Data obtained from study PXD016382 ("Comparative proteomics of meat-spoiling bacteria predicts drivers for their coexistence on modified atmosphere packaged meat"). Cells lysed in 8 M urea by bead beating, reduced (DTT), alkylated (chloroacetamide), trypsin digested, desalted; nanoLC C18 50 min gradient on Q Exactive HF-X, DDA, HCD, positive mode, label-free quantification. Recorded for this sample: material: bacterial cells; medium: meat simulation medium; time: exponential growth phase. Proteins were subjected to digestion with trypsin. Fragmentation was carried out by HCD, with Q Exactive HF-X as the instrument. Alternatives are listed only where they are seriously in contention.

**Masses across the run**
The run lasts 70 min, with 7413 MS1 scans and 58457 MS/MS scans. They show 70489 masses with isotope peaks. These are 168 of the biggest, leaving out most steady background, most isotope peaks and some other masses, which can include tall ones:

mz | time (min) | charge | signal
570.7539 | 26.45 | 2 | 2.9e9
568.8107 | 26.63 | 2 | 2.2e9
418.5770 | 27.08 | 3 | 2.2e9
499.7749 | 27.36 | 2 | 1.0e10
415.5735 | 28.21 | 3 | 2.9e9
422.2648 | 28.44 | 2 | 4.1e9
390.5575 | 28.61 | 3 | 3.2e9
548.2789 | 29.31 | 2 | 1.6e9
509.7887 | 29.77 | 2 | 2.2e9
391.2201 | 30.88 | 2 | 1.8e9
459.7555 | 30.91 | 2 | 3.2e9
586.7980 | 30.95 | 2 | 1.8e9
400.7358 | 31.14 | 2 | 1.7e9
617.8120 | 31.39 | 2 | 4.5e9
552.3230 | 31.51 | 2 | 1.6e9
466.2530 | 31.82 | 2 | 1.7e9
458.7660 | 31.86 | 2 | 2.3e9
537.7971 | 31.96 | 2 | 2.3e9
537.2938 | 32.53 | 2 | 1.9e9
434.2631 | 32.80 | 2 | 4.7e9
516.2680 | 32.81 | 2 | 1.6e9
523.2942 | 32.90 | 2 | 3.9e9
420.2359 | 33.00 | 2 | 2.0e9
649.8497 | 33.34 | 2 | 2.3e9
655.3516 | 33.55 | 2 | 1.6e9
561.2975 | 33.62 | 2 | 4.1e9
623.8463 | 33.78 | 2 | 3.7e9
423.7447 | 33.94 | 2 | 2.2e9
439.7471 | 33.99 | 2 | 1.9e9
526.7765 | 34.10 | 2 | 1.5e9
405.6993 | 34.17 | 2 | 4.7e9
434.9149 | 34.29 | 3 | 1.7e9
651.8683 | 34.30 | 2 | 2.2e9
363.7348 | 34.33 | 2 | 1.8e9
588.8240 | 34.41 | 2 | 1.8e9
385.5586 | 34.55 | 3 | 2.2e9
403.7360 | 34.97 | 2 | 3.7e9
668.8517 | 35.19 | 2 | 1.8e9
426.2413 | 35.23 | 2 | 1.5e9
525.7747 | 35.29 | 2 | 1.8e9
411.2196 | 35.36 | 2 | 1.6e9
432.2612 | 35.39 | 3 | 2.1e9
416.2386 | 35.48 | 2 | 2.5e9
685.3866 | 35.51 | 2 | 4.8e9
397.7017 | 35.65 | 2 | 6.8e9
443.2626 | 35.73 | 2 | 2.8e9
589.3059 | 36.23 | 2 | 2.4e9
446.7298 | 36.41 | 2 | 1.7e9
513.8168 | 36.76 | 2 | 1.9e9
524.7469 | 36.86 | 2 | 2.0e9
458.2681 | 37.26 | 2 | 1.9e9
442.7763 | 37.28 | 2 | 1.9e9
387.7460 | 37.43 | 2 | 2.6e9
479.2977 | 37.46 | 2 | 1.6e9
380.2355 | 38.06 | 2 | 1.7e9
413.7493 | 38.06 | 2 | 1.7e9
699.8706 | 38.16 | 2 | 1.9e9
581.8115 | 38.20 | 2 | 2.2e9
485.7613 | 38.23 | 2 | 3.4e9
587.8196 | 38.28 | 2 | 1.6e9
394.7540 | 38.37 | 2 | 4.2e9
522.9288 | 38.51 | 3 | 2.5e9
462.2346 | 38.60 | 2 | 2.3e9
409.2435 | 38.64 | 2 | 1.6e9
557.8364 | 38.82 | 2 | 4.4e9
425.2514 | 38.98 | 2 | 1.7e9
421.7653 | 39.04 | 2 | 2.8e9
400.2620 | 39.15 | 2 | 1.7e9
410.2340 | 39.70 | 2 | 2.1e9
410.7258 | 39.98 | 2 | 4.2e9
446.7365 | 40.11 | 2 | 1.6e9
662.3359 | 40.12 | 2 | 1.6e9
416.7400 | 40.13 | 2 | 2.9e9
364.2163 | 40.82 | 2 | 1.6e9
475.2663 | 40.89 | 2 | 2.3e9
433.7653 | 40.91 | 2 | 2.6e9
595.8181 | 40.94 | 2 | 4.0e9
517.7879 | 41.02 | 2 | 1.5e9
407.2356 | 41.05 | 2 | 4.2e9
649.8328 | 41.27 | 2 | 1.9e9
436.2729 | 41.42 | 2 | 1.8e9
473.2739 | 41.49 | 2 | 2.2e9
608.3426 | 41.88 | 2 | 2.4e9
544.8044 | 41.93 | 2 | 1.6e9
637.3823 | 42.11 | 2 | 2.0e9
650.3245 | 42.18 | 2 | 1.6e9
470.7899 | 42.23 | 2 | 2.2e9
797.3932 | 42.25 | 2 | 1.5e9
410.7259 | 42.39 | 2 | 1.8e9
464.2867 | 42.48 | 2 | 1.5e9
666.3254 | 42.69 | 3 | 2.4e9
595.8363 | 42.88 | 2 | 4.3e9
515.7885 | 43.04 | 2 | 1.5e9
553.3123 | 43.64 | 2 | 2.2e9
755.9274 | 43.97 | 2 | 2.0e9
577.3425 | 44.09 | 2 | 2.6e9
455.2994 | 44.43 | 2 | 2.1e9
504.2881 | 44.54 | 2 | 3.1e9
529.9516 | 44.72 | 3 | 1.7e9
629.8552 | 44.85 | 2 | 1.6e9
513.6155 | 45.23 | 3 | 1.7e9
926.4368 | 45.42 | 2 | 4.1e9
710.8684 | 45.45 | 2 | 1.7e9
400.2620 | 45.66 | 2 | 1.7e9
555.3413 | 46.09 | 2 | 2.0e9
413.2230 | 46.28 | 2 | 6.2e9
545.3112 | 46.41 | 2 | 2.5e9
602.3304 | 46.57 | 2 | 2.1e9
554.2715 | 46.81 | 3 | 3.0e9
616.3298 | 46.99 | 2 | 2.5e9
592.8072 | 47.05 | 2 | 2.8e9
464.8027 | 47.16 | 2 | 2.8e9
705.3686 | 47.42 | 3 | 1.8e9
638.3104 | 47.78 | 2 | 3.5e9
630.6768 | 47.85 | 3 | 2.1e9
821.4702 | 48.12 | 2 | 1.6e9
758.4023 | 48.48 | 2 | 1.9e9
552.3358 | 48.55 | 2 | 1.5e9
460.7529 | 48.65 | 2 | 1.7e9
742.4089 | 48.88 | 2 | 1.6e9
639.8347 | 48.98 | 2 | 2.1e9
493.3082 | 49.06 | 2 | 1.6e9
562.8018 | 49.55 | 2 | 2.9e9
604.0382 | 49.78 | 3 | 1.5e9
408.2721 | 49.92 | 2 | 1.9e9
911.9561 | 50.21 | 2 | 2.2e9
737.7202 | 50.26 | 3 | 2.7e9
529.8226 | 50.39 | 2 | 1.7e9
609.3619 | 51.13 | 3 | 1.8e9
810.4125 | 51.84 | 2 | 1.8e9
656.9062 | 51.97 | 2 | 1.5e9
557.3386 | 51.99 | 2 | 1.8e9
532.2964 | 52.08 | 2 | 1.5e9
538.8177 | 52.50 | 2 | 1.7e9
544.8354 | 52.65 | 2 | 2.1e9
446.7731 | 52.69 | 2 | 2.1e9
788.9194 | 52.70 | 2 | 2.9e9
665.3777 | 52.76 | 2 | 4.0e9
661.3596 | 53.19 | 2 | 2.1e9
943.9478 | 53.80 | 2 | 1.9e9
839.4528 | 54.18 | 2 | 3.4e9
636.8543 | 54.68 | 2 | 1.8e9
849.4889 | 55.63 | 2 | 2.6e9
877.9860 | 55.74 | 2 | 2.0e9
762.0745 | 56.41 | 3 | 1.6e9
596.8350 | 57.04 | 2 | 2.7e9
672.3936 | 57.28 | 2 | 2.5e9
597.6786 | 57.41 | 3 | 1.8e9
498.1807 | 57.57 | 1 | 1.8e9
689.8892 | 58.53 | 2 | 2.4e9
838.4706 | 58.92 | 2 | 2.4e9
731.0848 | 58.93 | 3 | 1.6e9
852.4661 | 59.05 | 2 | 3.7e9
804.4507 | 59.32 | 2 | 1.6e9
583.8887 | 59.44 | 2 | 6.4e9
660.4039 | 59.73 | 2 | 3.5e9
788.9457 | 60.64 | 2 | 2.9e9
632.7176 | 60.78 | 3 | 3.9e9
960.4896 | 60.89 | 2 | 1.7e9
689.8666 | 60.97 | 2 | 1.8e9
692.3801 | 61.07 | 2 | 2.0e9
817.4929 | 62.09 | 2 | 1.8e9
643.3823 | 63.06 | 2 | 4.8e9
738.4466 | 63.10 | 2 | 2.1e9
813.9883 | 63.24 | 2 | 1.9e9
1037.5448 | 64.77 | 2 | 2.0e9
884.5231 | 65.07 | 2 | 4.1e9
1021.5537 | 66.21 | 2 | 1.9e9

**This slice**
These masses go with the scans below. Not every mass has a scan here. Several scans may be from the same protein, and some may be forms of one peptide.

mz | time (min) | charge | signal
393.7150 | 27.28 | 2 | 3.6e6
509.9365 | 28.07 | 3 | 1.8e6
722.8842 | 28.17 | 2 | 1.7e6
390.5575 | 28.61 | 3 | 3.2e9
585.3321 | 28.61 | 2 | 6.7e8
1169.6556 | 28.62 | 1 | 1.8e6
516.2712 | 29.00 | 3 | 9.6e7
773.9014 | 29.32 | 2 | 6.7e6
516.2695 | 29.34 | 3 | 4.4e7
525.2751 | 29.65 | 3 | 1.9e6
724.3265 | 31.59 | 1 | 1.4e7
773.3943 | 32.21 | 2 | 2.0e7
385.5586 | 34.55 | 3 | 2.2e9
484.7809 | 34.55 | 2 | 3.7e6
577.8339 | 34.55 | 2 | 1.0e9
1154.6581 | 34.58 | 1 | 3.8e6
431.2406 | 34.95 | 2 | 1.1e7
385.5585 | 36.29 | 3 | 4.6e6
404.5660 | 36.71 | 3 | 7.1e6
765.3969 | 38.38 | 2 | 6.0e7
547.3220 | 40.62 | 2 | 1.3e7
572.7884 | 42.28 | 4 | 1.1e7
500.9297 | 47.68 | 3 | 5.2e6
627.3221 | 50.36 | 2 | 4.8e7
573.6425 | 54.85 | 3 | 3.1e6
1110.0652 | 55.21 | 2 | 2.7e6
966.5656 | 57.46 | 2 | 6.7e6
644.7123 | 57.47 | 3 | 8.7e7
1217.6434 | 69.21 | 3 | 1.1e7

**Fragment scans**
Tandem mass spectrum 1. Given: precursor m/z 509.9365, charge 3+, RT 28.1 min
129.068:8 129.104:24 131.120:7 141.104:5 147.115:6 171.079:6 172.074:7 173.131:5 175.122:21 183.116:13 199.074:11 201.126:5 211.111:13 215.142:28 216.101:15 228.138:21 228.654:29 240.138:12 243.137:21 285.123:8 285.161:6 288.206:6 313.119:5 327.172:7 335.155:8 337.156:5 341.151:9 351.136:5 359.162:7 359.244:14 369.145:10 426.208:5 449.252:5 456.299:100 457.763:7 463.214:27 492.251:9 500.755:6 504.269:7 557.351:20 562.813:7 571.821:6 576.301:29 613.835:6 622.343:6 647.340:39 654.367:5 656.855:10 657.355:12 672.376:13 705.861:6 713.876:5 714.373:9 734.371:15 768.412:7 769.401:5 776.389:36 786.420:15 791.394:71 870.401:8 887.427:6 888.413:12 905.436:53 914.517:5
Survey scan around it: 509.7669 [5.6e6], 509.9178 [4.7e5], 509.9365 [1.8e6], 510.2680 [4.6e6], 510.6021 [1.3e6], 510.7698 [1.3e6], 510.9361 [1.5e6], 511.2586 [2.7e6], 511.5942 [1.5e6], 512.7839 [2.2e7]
Best match: TNS[-18.0106]TVEKNDTPAIR
Chance of being right: 0.75
Other contenders: TNST[-18.0106]VEKNDTPAIR, 0.10; TNSTVE[-18.0106]KNDTPAIR, 0.05
The peaks do not settle the modification site.
From: Large ribosomal subunit protein uL30 (rpmD, A0A1D2L5G8)
Fragment ions (top candidate):
175.12 y1
288.21 y2
359.24 y3
456.30 y4
228.65 y4(2+)
557.35 y5
672.38 y6
786.42 y7
914.52 y8
457.76 y8(2+)
571.82 y10(2+)
622.34 y11(2+)
656.86 y12(2+)
713.88 y13(2+)
216.10 b2
285.12 b3
654.37 y6-H2O
768.41 y7-H2O
769.40 y7-NH3
449.25 y8-NH3(2+)
562.81 y10-H2O(2+)
613.84 y11-NH3(2+)
199.07 b2-NH3
369.15 b4-NH3
657.36 y12(2+) iso1
714.37 y13(2+) iso1

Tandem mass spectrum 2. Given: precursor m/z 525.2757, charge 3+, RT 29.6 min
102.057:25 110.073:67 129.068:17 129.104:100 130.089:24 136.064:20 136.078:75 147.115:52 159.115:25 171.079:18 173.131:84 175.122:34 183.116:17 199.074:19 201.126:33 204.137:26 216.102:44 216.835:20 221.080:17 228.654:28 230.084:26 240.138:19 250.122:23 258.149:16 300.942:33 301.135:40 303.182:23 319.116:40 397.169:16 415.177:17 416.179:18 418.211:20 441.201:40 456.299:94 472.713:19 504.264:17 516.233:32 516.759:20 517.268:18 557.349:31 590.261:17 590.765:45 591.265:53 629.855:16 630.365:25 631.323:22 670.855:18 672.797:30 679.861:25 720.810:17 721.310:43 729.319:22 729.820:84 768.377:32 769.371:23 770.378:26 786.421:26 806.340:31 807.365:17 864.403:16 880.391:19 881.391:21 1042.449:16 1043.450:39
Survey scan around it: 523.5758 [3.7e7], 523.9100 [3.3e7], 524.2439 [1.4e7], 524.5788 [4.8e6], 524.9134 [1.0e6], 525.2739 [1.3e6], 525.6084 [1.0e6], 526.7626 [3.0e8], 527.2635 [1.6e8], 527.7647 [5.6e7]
Best match: TNS[+27.9949]TVEKNDTPAIR
Chance of being right: 0.25
Other contenders: TNST[+27.9949]VEKNDTPAIR, 0.10
The peaks do not settle the modification site.
From: Large ribosomal subunit protein uL30 (rpmD, A0A1D2L5G8), if the peptide is right
Fragment ions (top candidate):
175.12 y1
456.30 y4
228.65 y4(2+)
557.35 y5
786.42 y7
679.86 y12(2+)
216.10 b2
670.86 y12-H2O(2+)
199.07 b2-NH3
770.38 b7-H2O
102.06 imm(E)

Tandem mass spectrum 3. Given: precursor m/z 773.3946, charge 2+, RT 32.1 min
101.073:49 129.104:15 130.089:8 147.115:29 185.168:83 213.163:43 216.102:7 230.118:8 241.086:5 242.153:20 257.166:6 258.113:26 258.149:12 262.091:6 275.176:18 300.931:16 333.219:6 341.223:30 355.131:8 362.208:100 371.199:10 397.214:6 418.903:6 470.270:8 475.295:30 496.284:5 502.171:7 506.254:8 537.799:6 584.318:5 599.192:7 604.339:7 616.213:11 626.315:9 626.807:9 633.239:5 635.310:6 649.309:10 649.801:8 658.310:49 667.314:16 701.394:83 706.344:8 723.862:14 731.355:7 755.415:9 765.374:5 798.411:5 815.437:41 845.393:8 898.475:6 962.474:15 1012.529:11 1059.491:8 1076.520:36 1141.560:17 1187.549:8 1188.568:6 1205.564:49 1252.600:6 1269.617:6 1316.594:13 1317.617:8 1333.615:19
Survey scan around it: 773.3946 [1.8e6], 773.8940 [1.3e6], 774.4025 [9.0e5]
Best match: VLQENM[+15.9949]NPELSQK
Chance of being right: 0.99
From: Class I SAM-dependent methyltransferase (BTBSAS_10280, A0A1D2LXR1)
Fragment ions:
147.12 y1
275.18 y2
362.21 y3
475.30 y4
604.34 y5
701.39 y6
815.44 y7
962.47 y8
1076.52 y9
1205.56 y10
1333.62 y11
667.31 y11(2+)
723.86 y12(2+)
213.16 b2
341.22 b3
470.27 b4
584.32 b5
731.36 b6
845.39 b7
129.10 y1-H2O
130.09 y1-NH3
257.17 y2-H2O
258.15 y2-NH3
798.41 y7-NH3
898.48 y8-CH4SO
1059.49 y9-NH3
1141.56 y10-CH4SO
1187.55 y10-H2O
1269.62 y11-CH4SO
1316.59 y11-NH3
658.31 y11-H2O(2+)
185.17 a2
216.10 int(SQ)
230.12 int(QE-CO)
242.15 int(LQ)
258.11 int(QE)
262.09 int(NM[+15.9949])
371.20 int(LQE)
101.07 imm(Q)

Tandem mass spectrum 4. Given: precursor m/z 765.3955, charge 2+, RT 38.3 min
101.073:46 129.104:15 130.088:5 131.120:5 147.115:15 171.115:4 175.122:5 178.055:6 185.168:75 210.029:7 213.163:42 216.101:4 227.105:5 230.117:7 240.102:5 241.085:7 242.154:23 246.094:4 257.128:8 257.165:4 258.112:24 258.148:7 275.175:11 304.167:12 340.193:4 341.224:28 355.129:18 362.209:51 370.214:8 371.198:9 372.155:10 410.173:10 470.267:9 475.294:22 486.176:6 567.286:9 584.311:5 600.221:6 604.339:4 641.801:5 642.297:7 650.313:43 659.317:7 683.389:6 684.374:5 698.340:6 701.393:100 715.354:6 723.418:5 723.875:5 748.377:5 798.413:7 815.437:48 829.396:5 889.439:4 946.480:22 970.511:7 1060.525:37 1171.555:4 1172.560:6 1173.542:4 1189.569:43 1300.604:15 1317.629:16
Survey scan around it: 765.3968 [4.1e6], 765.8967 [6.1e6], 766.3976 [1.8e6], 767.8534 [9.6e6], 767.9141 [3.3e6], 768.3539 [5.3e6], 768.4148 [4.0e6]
Relative to scan 3, this peptide measures about 16.00 Da lighter. Recurring here: scan 3's b5, y1, y2, y3, y4, y5, y6 and y7. Moved by the same mass: that scan's b6 to 715.35, b7 to 829.40, y8 to 946.48, y9 to 1060.53, y10 to 1189.57.
Best match: VLQENMNPELSQK
Chance of being right: 0.99
From: Class I SAM-dependent methyltransferase (BTBSAS_10280, A0A1D2LXR1)
Fragment ions:
147.12 y1
275.18 y2
362.21 y3
475.29 y4
604.34 y5
701.39 y6
815.44 y7
946.48 y8
1060.53 y9
1189.57 y10
1317.63 y11
659.32 y11(2+)
213.16 b2
341.22 b3
470.27 b4
584.31 b5
715.35 b6
829.40 b7
129.10 y1-H2O
130.09 y1-NH3
257.17 y2-H2O
258.15 y2-NH3
683.39 y6-H2O
798.41 y7-NH3
1171.56 y10-H2O
1300.60 y11-NH3
650.31 y11-H2O(2+)
567.29 b5-NH3
185.17 a2
216.10 int(SQ)
227.11 int(PE)
230.12 int(QE-CO)
240.10 int(QE-H2O)
242.15 int(LQ)
246.09 int(NM)
258.11 int(QE)
340.19 int(PEL)
371.20 int(LQE)
372.16 int(QEN)
101.07 imm(Q)
1172.56 y10-H2O iso1

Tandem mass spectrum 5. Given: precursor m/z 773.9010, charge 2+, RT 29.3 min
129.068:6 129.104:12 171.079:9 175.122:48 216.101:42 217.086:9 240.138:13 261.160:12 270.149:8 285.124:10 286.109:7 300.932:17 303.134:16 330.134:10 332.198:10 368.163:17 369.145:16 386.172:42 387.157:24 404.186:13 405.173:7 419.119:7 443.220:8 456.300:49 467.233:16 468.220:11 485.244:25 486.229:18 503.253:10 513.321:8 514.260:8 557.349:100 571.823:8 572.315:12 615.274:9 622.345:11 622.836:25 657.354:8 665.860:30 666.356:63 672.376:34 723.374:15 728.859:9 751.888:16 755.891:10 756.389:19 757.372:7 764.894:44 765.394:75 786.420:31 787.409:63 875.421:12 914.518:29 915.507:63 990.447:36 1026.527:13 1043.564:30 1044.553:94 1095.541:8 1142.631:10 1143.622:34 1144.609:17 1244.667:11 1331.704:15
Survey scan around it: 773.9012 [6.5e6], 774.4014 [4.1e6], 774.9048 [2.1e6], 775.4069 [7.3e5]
Best match: TNSTVEKN[+0.9840]DTPAIR
Chance of being right: 0.98
From: Large ribosomal subunit protein uL30 (rpmD, A0A1D2L5G8)
Fragment ions:
175.12 y1
456.30 y4
557.35 y5
672.38 y6
787.41 y7
915.51 y8
1044.55 y9
1143.62 y10
572.32 y10(2+)
1244.67 y11
622.84 y11(2+)
1331.70 y12
666.36 y12(2+)
723.37 y13(2+)
216.10 b2
303.13 b3
404.19 b4
503.25 b5
875.42 b8
990.45 b9
1026.53 y9-H2O
514.26 y9-NH3(2+)
657.35 y12-H2O(2+)
285.12 b3-H2O
286.11 b3-NH3
386.17 b4-H2O
387.16 b4-NH3
485.24 b5-H2O
486.23 b5-NH3
615.27 b6-NH3
764.89 p-H2O(2+)
765.39 p-NH3(2+)
217.09 int(DT)
270.15 int(TPA)

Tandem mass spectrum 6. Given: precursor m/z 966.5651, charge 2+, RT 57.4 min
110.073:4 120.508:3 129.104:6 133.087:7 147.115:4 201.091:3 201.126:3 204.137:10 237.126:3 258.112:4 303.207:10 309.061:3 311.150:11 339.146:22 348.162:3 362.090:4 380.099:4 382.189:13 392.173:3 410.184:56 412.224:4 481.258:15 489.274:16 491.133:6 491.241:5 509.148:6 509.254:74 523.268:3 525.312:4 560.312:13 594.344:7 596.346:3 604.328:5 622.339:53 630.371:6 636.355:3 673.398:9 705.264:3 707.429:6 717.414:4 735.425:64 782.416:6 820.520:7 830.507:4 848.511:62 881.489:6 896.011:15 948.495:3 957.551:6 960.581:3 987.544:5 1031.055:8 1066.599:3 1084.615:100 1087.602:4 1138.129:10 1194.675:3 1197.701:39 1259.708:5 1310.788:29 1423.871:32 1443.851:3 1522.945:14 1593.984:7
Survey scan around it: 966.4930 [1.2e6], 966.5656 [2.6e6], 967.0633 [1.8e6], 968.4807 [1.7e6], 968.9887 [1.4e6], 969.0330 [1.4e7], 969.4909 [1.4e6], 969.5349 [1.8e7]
Best match: SGGHAVLLLPSNILAGEVGK
Chance of being right: 0.99
From: Class I SAM-dependent methyltransferase (BTBSAS_10280, A0A1D2LXR1)
Fragment ions:
147.12 y1
204.14 y2
303.21 y3
489.27 y5
560.31 y6
673.40 y7
1084.62 y11
1197.70 y12
1310.79 y13
1423.87 y14
1522.95 y15
1593.98 y16
339.15 b4
410.18 b5
509.25 b6
622.34 b7
735.43 b8
848.51 b9
630.37 b13(2+)
1443.85 b15
129.10 y1-H2O
1066.60 y11-H2O
392.17 b5-H2O
491.24 b6-H2O
604.33 b7-H2O
717.41 b8-H2O
830.51 b9-H2O
311.15 a4
382.19 a5
481.26 a6
594.34 a7
707.43 a8
820.52 a9
957.55 p-H2O(2+)
258.11 int(AGE)
412.22 int(LPSN)
525.31 int(PSNIL)
596.35 int(PSNILA)
110.07 imm(H)

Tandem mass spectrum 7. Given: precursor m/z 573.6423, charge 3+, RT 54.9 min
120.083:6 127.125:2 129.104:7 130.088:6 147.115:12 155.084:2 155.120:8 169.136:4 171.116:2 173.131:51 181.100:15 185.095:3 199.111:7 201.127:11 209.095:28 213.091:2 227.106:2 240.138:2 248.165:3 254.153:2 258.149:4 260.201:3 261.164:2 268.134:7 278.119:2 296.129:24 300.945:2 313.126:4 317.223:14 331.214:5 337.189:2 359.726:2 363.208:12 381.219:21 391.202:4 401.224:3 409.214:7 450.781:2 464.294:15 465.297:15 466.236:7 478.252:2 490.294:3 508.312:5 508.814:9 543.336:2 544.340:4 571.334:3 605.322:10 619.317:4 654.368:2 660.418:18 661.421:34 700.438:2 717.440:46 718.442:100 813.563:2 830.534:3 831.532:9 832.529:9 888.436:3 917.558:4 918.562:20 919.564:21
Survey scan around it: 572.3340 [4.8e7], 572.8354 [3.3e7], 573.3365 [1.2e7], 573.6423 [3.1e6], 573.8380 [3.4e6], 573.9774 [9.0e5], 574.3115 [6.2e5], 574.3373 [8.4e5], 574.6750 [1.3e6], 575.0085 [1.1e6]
Best match: FDKEVPDGLIDELTK
Chance of being right: 0.90
From: (P)ppGpp synthetase (relQ, A0A2X0Q2E7)
Fragment ions:
147.12 y1
248.17 y2
490.29 y4
605.32 y5
391.20 b3
619.32 b5
129.10 y1-H2O
130.09 y1-NH3
363.21 a3
120.08 imm(F)
Probably mixed in: EPSLGPVFGLK (2+, m/z 572.33): b2 227.11, y2 260.20, y3 317.22, y4 464.29, y6 660.42, y7 717.44, y9 917.56

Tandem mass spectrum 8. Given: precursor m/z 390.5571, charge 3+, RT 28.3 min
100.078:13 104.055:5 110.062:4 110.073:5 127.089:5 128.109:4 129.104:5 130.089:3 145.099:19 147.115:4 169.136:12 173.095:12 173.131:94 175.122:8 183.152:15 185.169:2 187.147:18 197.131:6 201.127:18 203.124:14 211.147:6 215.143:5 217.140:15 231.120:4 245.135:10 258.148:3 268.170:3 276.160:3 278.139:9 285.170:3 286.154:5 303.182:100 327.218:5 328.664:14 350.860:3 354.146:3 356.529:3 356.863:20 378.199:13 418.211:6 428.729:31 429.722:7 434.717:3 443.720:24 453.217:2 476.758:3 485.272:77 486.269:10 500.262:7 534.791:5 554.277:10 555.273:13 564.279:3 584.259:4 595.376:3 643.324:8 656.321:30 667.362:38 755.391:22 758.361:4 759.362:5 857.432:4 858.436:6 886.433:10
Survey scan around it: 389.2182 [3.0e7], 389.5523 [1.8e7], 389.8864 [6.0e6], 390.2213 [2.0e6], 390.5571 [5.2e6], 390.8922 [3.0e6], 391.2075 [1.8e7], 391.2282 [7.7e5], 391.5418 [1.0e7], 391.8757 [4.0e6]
Best match: SLIGRPQDQR
Chance of being right: 0.99
From: Large ribosomal subunit protein uL30 (rpmD, A0A1D2L5G8)
Fragment ions:
175.12 y1
303.18 y2
418.21 y3
643.32 y5
428.73 y7(2+)
485.27 y8(2+)
201.13 b2
285.17 y2-H2O
286.15 y2-NH3
476.76 y8-NH3(2+)
173.13 a2
327.22 int(IGR)
Probably mixed in: ATIMVTHDQR (3+, m/z 391.21): b2 173.10, y4 555.27, y5 656.32, y6 755.39, y7 886.43

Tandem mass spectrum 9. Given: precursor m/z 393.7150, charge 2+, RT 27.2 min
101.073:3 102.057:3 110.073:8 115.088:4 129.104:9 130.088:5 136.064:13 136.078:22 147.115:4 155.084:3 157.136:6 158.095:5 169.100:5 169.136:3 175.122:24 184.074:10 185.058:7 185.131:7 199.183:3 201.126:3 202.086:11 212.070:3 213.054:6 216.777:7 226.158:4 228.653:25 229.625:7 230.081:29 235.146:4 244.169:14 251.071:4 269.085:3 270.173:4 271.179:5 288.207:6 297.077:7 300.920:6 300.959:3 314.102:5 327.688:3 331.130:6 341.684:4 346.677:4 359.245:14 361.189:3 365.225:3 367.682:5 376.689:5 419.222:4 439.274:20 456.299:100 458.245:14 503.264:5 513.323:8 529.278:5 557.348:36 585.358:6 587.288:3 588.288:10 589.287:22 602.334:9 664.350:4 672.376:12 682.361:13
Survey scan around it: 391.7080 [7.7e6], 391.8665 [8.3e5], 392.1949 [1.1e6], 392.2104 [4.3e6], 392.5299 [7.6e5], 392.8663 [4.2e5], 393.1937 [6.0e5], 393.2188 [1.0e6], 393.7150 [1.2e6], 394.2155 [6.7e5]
Against scan 5, this peptide measures about 760.37 Da lighter. Shared peaks include scan 5's y1, y4, y5 and y6. Moved by the same mass: scan 5's b9 to 230.08 (b2 here).
Best match: NDTPAIR
Chance of being right: 0.99
From: Large ribosomal subunit protein uL30 (rpmD, A0A1D2L5G8)
Fragment ions:
175.12 y1
288.21 y2
359.25 y3
456.30 y4
228.65 y4(2+)
557.35 y5
672.38 y6
230.08 b2
331.13 b3
158.10 y1-NH3
271.18 y2-NH3
439.27 y4-NH3
270.17 y5-H2O(2+)
327.69 y6-H2O(2+)
212.07 b2-H2O
213.05 b2-NH3
314.10 b3-NH3
202.09 a2
157.14 int(AI-CO)
169.10 int(PA)
185.13 int(AI)

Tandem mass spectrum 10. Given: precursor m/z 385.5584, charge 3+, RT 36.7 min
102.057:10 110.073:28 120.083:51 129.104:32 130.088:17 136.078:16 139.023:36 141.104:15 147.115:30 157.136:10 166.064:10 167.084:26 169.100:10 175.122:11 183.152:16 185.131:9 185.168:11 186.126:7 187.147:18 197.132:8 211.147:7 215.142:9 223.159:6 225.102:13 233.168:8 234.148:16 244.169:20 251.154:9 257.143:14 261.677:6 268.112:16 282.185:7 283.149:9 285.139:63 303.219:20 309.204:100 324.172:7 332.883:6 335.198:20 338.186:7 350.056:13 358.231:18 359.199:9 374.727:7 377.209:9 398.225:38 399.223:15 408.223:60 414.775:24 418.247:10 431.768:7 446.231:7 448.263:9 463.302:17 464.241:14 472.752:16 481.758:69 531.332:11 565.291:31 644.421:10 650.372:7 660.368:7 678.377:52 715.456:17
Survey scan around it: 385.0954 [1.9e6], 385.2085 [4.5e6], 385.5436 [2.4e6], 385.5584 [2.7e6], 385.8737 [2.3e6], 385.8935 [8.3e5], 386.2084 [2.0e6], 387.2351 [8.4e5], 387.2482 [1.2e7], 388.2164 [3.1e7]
Best match: VSHLIEVTEK
Chance of being right: 0.90
From: Large ribosomal subunit protein uL30 (rpmD, A0A1D2L5G8)
Fragment ions:
147.12 y1
377.21 y3
324.17 b3
130.09 y1-NH3
359.20 y3-H2O
169.10 b2-H2O
110.07 imm(H)

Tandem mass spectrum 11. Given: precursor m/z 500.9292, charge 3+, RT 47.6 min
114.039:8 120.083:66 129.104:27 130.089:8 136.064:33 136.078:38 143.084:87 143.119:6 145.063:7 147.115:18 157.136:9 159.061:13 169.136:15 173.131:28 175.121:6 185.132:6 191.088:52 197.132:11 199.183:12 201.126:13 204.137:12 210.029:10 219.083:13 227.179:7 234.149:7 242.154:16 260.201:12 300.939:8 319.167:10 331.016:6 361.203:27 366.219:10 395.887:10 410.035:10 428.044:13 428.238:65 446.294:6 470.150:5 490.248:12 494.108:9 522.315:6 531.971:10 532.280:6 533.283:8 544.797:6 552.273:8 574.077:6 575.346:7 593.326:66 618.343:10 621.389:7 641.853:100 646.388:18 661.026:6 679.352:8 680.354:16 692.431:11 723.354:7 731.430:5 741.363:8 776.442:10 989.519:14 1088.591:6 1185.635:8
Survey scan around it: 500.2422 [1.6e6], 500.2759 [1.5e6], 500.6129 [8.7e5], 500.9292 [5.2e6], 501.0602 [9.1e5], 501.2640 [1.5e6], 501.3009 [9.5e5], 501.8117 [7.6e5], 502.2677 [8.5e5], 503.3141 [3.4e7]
Best match: SMPPVEELKEWR
Chance of being right: 0.99
From: (P)ppGpp synthetase (relQ, A0A2X0Q2E7)
Fragment ions:
175.12 y1
361.20 y2
490.25 y3
618.34 y4
731.43 y5
366.22 y5(2+)
989.52 y7
1088.59 y8
544.80 y8(2+)
1185.64 y9
593.33 y9(2+)
395.89 y9(3+)
641.85 y10(2+)
428.24 y10(3+)
219.08 b2
191.09 a2
552.27 int(PPVEE)

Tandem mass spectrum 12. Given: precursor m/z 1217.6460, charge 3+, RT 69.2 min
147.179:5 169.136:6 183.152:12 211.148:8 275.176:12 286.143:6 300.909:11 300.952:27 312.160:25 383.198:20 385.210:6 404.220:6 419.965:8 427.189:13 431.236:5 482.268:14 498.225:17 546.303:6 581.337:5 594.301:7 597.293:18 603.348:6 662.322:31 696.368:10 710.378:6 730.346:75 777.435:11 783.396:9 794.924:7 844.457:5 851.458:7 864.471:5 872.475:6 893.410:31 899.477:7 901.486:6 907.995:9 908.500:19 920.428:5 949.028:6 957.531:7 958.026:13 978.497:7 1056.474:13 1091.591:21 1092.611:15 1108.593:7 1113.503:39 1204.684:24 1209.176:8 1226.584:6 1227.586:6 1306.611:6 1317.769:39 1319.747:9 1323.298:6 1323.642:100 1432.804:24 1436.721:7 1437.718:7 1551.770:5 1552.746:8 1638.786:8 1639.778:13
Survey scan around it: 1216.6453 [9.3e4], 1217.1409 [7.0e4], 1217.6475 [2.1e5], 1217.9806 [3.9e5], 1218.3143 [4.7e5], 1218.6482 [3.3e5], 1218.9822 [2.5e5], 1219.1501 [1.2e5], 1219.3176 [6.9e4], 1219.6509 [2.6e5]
Best match: LIHQDGLSNLLIDPVDAVVSDLPIGYYPNDEGAK
Chance of being right: 0.99
From: Class I SAM-dependent methyltransferase (BTBSAS_10280, A0A1D2LXR1)
Fragment ions:
275.18 y3
404.22 y4
730.35 y7
893.41 y8
1056.47 y9
1113.50 y10
1226.58 y11
1323.64 y12
662.32 y12(2+)
1436.72 y13
1551.77 y14
1638.79 y15
777.44 b7
864.47 b8
1091.59 b10
546.30 b10(2+)
1204.68 b11
1317.77 b12
1432.80 b13
872.48 b16(2+)
908.00 b17(2+)
957.53 b18(2+)
1306.61 y12-NH3
899.48 b17-NH3(2+)
949.03 b18-NH3(2+)
183.15 int(LP-CO)
211.15 int(LP)
286.14 int(DGL)
312.16 int(DPV)
383.20 int(PVDA)
385.21 int(VDAV)
427.19 int(DPVD)
431.24 int(PIGY)
482.27 int(PVDAV)
581.34 int(PVDAVV)
594.30 int(PIGYY)
908.50 b17(2+) iso1
958.03 b18(2+) iso1
1227.59 y11 iso1
1437.72 y13 iso1
1639.78 y15 iso1

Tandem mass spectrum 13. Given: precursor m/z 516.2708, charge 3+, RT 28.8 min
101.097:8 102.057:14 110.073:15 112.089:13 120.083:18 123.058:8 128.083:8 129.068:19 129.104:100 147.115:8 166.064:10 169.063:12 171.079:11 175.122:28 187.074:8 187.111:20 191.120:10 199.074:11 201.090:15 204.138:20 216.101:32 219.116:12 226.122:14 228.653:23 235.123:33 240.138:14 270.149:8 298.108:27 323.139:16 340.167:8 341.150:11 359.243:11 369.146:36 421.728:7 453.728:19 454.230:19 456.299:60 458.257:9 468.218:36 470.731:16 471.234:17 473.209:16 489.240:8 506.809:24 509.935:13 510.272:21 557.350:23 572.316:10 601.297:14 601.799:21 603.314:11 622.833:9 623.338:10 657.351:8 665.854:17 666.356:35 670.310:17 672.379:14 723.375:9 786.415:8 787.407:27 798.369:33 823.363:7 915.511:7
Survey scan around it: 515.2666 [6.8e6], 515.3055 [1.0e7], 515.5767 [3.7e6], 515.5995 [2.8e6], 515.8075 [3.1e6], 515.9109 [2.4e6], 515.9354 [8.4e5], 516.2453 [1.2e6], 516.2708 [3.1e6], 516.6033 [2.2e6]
Same neutral mass as scan 5, at another charge and at about the same time. The peaks in common include that scan's y5, y6, y7, y8, y10(2+), y11(2+), y12(2+) and y13(2+).
Best match: TNSTVEKN[+0.9840]DTPAIR
Chance of being right: 0.99
From: Large ribosomal subunit protein uL30 (rpmD, A0A1D2L5G8)
Fragment ions:
175.12 y1
359.24 y3
456.30 y4
228.65 y4(2+)
557.35 y5
672.38 y6
787.41 y7
915.51 y8
458.26 y8(2+)
572.32 y10(2+)
622.83 y11(2+)
666.36 y12(2+)
723.38 y13(2+)
216.10 b2
657.35 y12-H2O(2+)
199.07 b2-NH3
510.27 p-H2O(3+)
270.15 int(TPA)
102.06 imm(E)
112.09 imm(R-NH3)
623.34 y11(2+) iso1

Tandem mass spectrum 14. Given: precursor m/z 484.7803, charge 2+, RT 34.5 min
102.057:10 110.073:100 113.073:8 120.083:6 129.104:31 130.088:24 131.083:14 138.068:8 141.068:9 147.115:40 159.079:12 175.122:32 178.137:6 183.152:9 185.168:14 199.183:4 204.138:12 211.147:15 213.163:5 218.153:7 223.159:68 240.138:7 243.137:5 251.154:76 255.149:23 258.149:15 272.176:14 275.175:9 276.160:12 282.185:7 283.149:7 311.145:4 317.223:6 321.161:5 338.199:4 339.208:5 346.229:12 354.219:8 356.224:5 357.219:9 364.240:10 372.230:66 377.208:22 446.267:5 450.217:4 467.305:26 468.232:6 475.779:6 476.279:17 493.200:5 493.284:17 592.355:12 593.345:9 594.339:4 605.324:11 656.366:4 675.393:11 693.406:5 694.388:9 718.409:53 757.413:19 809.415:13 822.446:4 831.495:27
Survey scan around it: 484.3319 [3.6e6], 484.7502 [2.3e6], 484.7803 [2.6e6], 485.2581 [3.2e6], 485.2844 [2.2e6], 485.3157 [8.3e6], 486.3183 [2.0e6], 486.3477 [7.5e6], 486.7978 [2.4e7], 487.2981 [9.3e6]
Best match: HLIEVTEK
Chance of being right: 0.99
From: Large ribosomal subunit protein uL30 (rpmD, A0A1D2L5G8)
Fragment ions:
147.12 y1
276.16 y2
377.21 y3
476.28 y4
605.32 y5
718.41 y6
831.50 y7
251.15 b2
364.24 b3
493.28 b4
592.36 b5
693.41 b6
822.45 b7
129.10 y1-H2O
130.09 y1-NH3
258.15 y2-H2O
346.23 b3-H2O
675.39 b6-H2O
338.20 b6-H2O(2+)
223.16 a2
475.78 p-H2O(2+)
243.14 int(IE)
356.22 int(LIE)
102.06 imm(E)
110.07 imm(H)

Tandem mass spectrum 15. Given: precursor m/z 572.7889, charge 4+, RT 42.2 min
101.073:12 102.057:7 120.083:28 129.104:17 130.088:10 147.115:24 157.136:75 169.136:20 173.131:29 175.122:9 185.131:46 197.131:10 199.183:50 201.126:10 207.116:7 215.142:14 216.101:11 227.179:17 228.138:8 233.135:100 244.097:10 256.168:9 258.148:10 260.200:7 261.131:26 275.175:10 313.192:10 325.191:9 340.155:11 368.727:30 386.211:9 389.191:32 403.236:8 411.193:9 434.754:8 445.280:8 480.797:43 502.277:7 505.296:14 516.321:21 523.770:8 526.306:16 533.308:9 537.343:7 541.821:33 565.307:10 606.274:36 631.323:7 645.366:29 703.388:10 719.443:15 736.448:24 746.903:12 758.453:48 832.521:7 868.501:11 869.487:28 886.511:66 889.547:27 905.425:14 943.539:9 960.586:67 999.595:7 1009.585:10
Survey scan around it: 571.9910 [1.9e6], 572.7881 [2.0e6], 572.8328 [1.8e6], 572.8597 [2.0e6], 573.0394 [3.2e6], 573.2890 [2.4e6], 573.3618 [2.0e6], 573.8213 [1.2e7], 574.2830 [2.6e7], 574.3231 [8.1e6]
Best match: ILNEEC[+57.0215]QHLDEGNPIEHIK
Chance of being right: 0.90
From: (P)ppGpp synthetase (relQ, A0A2X0Q2E7)
Fragment ions:
147.12 y1
260.20 y2
526.31 y4
736.45 y6
368.73 y6(2+)
227.18 b2
129.10 y1-H2O
130.09 y1-NH3
199.18 a2
101.07 imm(Q)
102.06 imm(E)

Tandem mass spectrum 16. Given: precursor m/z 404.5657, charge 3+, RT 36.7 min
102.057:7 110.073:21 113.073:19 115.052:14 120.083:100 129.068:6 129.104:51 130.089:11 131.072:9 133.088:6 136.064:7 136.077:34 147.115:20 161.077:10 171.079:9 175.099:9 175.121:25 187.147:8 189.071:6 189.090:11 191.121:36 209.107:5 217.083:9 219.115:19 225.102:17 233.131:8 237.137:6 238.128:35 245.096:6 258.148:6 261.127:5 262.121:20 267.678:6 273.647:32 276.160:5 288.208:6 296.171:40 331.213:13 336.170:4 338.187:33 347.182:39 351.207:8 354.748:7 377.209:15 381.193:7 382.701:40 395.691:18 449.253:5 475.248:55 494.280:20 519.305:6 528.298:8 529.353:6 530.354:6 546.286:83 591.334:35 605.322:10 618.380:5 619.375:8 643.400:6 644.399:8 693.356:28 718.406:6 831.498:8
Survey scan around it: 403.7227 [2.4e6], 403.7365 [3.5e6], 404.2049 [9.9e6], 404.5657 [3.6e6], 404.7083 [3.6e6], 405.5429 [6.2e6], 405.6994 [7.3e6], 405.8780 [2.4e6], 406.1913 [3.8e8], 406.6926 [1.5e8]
Relative to scan 10, the neutral mass is about 57.02 Da heavier. Shared peaks include that scan's y1 and y3. Shifted by that mass: scan 10's b3 to 381.19.
Best match: [+57.0215]-VSHLIEVTEK
Chance of being right: 0.65
From: Large ribosomal subunit protein uL30 (rpmD, A0A1D2L5G8), if the peptide is right
Fragment ions:
147.12 y1
276.16 y2
377.21 y3
605.32 y5
718.41 y6
831.50 y7
528.30 y9(2+)
381.19 b3
494.28 b4
130.09 y1-NH3
258.15 y2-H2O
129.10 a1
102.06 imm(E)
110.07 imm(H)

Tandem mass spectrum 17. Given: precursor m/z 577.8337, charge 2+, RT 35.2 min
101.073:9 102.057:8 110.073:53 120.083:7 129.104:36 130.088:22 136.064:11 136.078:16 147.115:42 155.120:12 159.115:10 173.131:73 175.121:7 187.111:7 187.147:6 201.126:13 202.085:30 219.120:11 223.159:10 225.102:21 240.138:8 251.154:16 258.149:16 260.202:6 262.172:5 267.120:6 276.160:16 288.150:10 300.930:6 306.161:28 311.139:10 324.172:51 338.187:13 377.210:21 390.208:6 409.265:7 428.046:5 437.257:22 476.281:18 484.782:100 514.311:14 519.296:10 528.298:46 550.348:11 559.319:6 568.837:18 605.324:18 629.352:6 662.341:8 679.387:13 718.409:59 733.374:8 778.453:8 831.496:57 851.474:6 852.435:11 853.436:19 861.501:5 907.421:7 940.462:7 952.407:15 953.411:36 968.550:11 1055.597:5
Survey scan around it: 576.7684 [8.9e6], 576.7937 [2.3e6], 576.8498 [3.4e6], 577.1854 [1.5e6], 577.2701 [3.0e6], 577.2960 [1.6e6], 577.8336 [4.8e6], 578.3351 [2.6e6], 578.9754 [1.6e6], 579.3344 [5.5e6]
Same neutral mass as scan 10, in a different charge state, but 2 min earlier. The peaks in common include scan 10's b3, y1 and y3.
Best match: VSHLIEVTEK
Chance of being right: 0.99
From: Large ribosomal subunit protein uL30 (rpmD, A0A1D2L5G8)
Fragment ions:
147.12 y1
276.16 y2
377.21 y3
476.28 y4
605.32 y5
718.41 y6
831.50 y7
968.55 y8
484.78 y8(2+)
1055.60 y9
528.30 y9(2+)
187.11 b2
324.17 b3
437.26 b4
550.35 b5
679.39 b6
778.45 b7
129.10 y1-H2O
130.09 y1-NH3
258.15 y2-H2O
519.30 y9-H2O(2+)
306.16 b3-H2O
861.50 b8-H2O
159.12 a2
409.27 a4
173.13 int(VT-CO)
201.13 int(VT)
223.16 int(HL-CO)
225.10 int(SH)
251.15 int(HL)
338.19 int(SHL)
102.06 imm(E)
110.07 imm(H)

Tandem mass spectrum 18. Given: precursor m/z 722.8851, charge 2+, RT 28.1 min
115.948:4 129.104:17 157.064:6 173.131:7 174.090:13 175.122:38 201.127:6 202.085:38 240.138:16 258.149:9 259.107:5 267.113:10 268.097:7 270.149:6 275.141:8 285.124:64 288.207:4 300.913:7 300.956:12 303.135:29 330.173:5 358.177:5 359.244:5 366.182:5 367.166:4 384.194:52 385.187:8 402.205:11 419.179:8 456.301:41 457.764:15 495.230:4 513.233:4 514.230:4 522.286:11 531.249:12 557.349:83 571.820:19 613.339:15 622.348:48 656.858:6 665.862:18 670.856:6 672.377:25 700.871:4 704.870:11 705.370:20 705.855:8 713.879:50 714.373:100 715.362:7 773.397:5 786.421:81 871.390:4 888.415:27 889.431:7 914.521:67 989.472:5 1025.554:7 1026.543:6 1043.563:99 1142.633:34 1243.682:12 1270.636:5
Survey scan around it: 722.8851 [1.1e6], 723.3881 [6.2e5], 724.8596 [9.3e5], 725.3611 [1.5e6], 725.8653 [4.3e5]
Relative to scan 9, this peptide measures about 658.34 Da heavier. The peaks in common include that scan's y1, y2, y3, y4, y5 and y6. Shifted by that mass: that scan's b2 to 888.42 (b8 here), b3 to 989.47 (b9 here).
Best match: NSTVEKNDTPAIR
Chance of being right: 0.99
From: Large ribosomal subunit protein uL30 (rpmD, A0A1D2L5G8)
Fragment ions:
175.12 y1
288.21 y2
359.24 y3
456.30 y4
557.35 y5
672.38 y6
786.42 y7
914.52 y8
457.76 y8(2+)
1043.56 y9
522.29 y9(2+)
1142.63 y10
571.82 y10(2+)
1243.68 y11
622.35 y11(2+)
665.86 y12(2+)
202.09 b2
303.14 b3
402.21 b4
531.25 b5
330.17 b6(2+)
773.40 b7
888.42 b8
989.47 b9
1270.64 b12
1025.55 y9-H2O
1026.54 y9-NH3
613.34 y11-H2O(2+)
656.86 y12-H2O(2+)
285.12 b3-H2O
384.19 b4-H2O
513.23 b5-H2O
871.39 b8-NH3
174.09 a2
275.14 a3
713.88 p-H2O(2+)
714.37 p-NH3(2+)
173.13 int(TV-CO)
201.13 int(TV)
240.14 int(EK-H2O)
258.15 int(EK)
270.15 int(TPA)
358.18 int(KND)

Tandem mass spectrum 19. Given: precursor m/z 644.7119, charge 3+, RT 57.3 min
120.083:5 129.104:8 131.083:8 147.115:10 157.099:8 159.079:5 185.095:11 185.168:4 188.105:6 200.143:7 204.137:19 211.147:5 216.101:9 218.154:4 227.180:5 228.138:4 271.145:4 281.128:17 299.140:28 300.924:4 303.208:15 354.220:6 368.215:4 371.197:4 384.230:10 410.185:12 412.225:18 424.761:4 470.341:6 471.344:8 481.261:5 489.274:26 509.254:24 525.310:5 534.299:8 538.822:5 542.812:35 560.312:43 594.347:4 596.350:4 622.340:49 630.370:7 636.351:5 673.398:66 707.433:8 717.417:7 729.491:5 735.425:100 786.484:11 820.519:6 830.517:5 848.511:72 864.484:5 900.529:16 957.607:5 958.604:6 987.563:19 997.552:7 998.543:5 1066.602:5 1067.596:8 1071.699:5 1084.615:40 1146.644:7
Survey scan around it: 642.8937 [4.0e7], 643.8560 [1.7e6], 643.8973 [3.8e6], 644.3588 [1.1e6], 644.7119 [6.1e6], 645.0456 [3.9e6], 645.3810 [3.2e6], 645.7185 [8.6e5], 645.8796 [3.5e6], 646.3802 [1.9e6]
The same neutral mass as scan 6, in a different charge state and at about the same time. Recurring here: that scan's b13(2+), y1, y2, y3, y5, y6, y7 and y11.
Best match: SGGHAVLLLPSNILAGEVGK
Chance of being right: 0.99
From: Class I SAM-dependent methyltransferase (BTBSAS_10280, A0A1D2LXR1)
Fragment ions:
147.12 y1
204.14 y2
303.21 y3
489.27 y5
560.31 y6
673.40 y7
786.48 y8
900.53 y9
987.56 y10
1084.62 y11
542.81 y11(2+)
410.19 b5
509.25 b6
622.34 b7
735.43 b8
368.22 b8(2+)
848.51 b9
424.76 b9(2+)
1146.64 b12
630.37 b13(2+)
129.10 y1-H2O
1066.60 y11-H2O
1067.60 y11-NH3
534.30 y11-NH3(2+)
717.42 b8-H2O
481.26 a6
594.35 a7
707.43 a8
820.52 a9
157.10 int(VG)
185.10 int(PS)
200.14 int(NI-CO)
211.15 int(LP)
227.18 int(LL)
228.14 int(NI)
281.13 int(PSN-H2O)
299.14 int(PSN)
371.20 int(LAGE)
412.23 int(LPSN)
525.31 int(PSNIL)
596.35 int(PSNILA)

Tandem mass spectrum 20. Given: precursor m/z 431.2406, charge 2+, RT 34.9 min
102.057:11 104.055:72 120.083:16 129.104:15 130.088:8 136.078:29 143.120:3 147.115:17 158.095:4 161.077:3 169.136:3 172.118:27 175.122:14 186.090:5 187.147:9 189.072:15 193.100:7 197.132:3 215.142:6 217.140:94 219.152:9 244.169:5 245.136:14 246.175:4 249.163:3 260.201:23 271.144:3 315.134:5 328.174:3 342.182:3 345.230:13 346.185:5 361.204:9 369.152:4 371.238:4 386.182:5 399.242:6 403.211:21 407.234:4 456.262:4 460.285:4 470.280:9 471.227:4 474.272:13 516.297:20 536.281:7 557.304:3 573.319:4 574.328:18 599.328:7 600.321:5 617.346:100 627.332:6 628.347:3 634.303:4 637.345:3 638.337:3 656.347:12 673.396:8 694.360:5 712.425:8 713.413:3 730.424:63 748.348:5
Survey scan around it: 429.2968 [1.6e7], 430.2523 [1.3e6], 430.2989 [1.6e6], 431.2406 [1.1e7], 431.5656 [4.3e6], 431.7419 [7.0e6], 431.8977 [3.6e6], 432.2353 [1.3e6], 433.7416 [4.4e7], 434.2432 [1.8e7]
Best match: MLTINNR
Chance of being right: 0.99
From: (P)ppGpp synthetase (relQ, A0A2X0Q2E7)
Fragment ions:
175.12 y1
403.21 y3
516.30 y4
617.35 y5
245.14 b2
346.19 b3
573.32 b5
158.10 y1-NH3
386.18 y3-NH3
600.32 y5-NH3
712.43 y6-H2O
328.17 b3-H2O
217.14 a2
187.15 int(LT-CO)
197.13 int(LT-H2O)
215.14 int(LT)
342.18 int(INN)
104.06 imm(M)

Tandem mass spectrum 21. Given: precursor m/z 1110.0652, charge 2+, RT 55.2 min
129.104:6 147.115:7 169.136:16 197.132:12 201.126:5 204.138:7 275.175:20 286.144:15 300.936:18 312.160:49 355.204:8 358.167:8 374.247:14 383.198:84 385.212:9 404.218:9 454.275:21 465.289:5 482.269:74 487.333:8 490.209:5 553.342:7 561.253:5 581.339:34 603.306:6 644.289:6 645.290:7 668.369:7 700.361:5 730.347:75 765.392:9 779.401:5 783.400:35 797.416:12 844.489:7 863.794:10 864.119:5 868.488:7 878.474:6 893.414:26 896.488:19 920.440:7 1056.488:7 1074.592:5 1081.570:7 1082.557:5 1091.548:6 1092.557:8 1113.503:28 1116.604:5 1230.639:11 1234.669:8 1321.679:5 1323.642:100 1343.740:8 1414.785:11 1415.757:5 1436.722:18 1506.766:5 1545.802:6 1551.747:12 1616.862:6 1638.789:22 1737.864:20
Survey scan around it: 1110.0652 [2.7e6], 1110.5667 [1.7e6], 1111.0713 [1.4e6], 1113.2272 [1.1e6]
Relative to scan 12, the neutral mass is about 1431.80 Da lighter. Shared peaks include scan 12's y7, y8, y9, y10, y12, y13, y14 and y15.
Best match: PVDAVVSDLPIGYYPNDEGAK
Chance of being right: 0.99
From: Class I SAM-dependent methyltransferase (BTBSAS_10280, A0A1D2LXR1)
Fragment ions:
147.12 y1
275.18 y3
404.22 y4
730.35 y7
893.41 y8
1056.49 y9
1113.50 y10
1323.64 y12
1436.72 y13
1551.75 y14
1638.79 y15
1737.86 y16
197.13 b2
312.16 b3
383.20 b4
482.27 b5
581.34 b6
668.37 b7
783.40 b8
896.49 b9
129.10 y1-H2O
201.13 y2-NH3
765.39 b8-H2O
878.47 b9-H2O
169.14 a2
355.20 a4
454.28 a5
553.34 a6
868.49 a9
286.14 int(VDA)
385.21 int(VDAV)

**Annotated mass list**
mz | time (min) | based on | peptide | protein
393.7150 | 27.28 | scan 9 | NDTPAIR | rpmD
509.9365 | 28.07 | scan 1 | TNS[-18.0106]TVEKNDTPAIR (site uncertain) | rpmD
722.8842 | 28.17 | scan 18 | NSTVEKNDTPAIR | rpmD
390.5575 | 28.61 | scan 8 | SLIGRPQDQR | rpmD
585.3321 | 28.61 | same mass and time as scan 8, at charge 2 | SLIGRPQDQR | rpmD
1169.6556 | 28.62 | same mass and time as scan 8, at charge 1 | SLIGRPQDQR | rpmD
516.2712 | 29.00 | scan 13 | TNSTVEKN[+0.9840]DTPAIR | rpmD
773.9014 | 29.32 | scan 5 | TNSTVEKN[+0.9840]DTPAIR | rpmD
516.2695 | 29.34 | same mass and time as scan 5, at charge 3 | TNSTVEKN[+0.9840]DTPAIR | rpmD
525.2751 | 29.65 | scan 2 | TNS[+27.9949]TVEKNDTPAIR (only a guess) | rpmD, if the peptide is right
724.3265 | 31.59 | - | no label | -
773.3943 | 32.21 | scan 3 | VLQENM[+15.9949]NPELSQK | Class I SAM-dependent methyltransferase (A0A1D2LXR1)
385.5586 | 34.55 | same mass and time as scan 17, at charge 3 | VSHLIEVTEK | rpmD
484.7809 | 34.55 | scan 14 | HLIEVTEK | rpmD
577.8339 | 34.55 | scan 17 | VSHLIEVTEK | rpmD
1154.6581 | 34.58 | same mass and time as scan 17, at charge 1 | VSHLIEVTEK | rpmD
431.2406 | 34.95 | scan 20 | MLTINNR | relQ
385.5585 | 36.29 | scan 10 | VSHLIEVTEK | rpmD
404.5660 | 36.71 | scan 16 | [+57.0215]-VSHLIEVTEK (uncertain) | rpmD, if the peptide is right
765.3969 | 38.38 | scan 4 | VLQENMNPELSQK | Class I SAM-dependent methyltransferase (A0A1D2LXR1)
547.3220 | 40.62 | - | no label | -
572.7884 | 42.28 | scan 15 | ILNEEC[+57.0215]QHLDEGNPIEHIK | relQ
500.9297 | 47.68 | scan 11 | SMPPVEELKEWR | relQ
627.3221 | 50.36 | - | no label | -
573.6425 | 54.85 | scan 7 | FDKEVPDGLIDELTK | relQ
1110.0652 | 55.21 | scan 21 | PVDAVVSDLPIGYYPNDEGAK | Class I SAM-dependent methyltransferase (A0A1D2LXR1)
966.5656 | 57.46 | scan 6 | SGGHAVLLLPSNILAGEVGK | Class I SAM-dependent methyltransferase (A0A1D2LXR1)
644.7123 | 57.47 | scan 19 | SGGHAVLLLPSNILAGEVGK | Class I SAM-dependent methyltransferase (A0A1D2LXR1)
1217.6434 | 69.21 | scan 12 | LIHQDGLSNLLIDPVDAVVSDLPIGYYPNDEGAK | Class I SAM-dependent methyltransferase (A0A1D2LXR1)

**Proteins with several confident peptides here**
- Scans 1, 5, 8, 9, 10, 13, 14, 17 and 18: 6 peptides of Large ribosomal subunit protein uL30 (rpmD, A0A1D2L5G8). These scans cover residues 12-21, 32-45 and 51-60 of its 60 residues. Scans 2 and 16 may belong here too.
- Scans 3, 4, 6, 12, 19 and 21: 4 peptides of Class I SAM-dependent methyltransferase (BTBSAS_10280, A0A1D2LXR1). These scans cover residues 45-57, 175-208 and 235-254 of its 330 residues.
- Scans 7, 11, 15 and 20: 4 peptides of (P)ppGpp synthetase (relQ, A0A2X0Q2E7). These scans cover residues 3-14, 33-51, 171-185 and 197-203 of its 207 residues.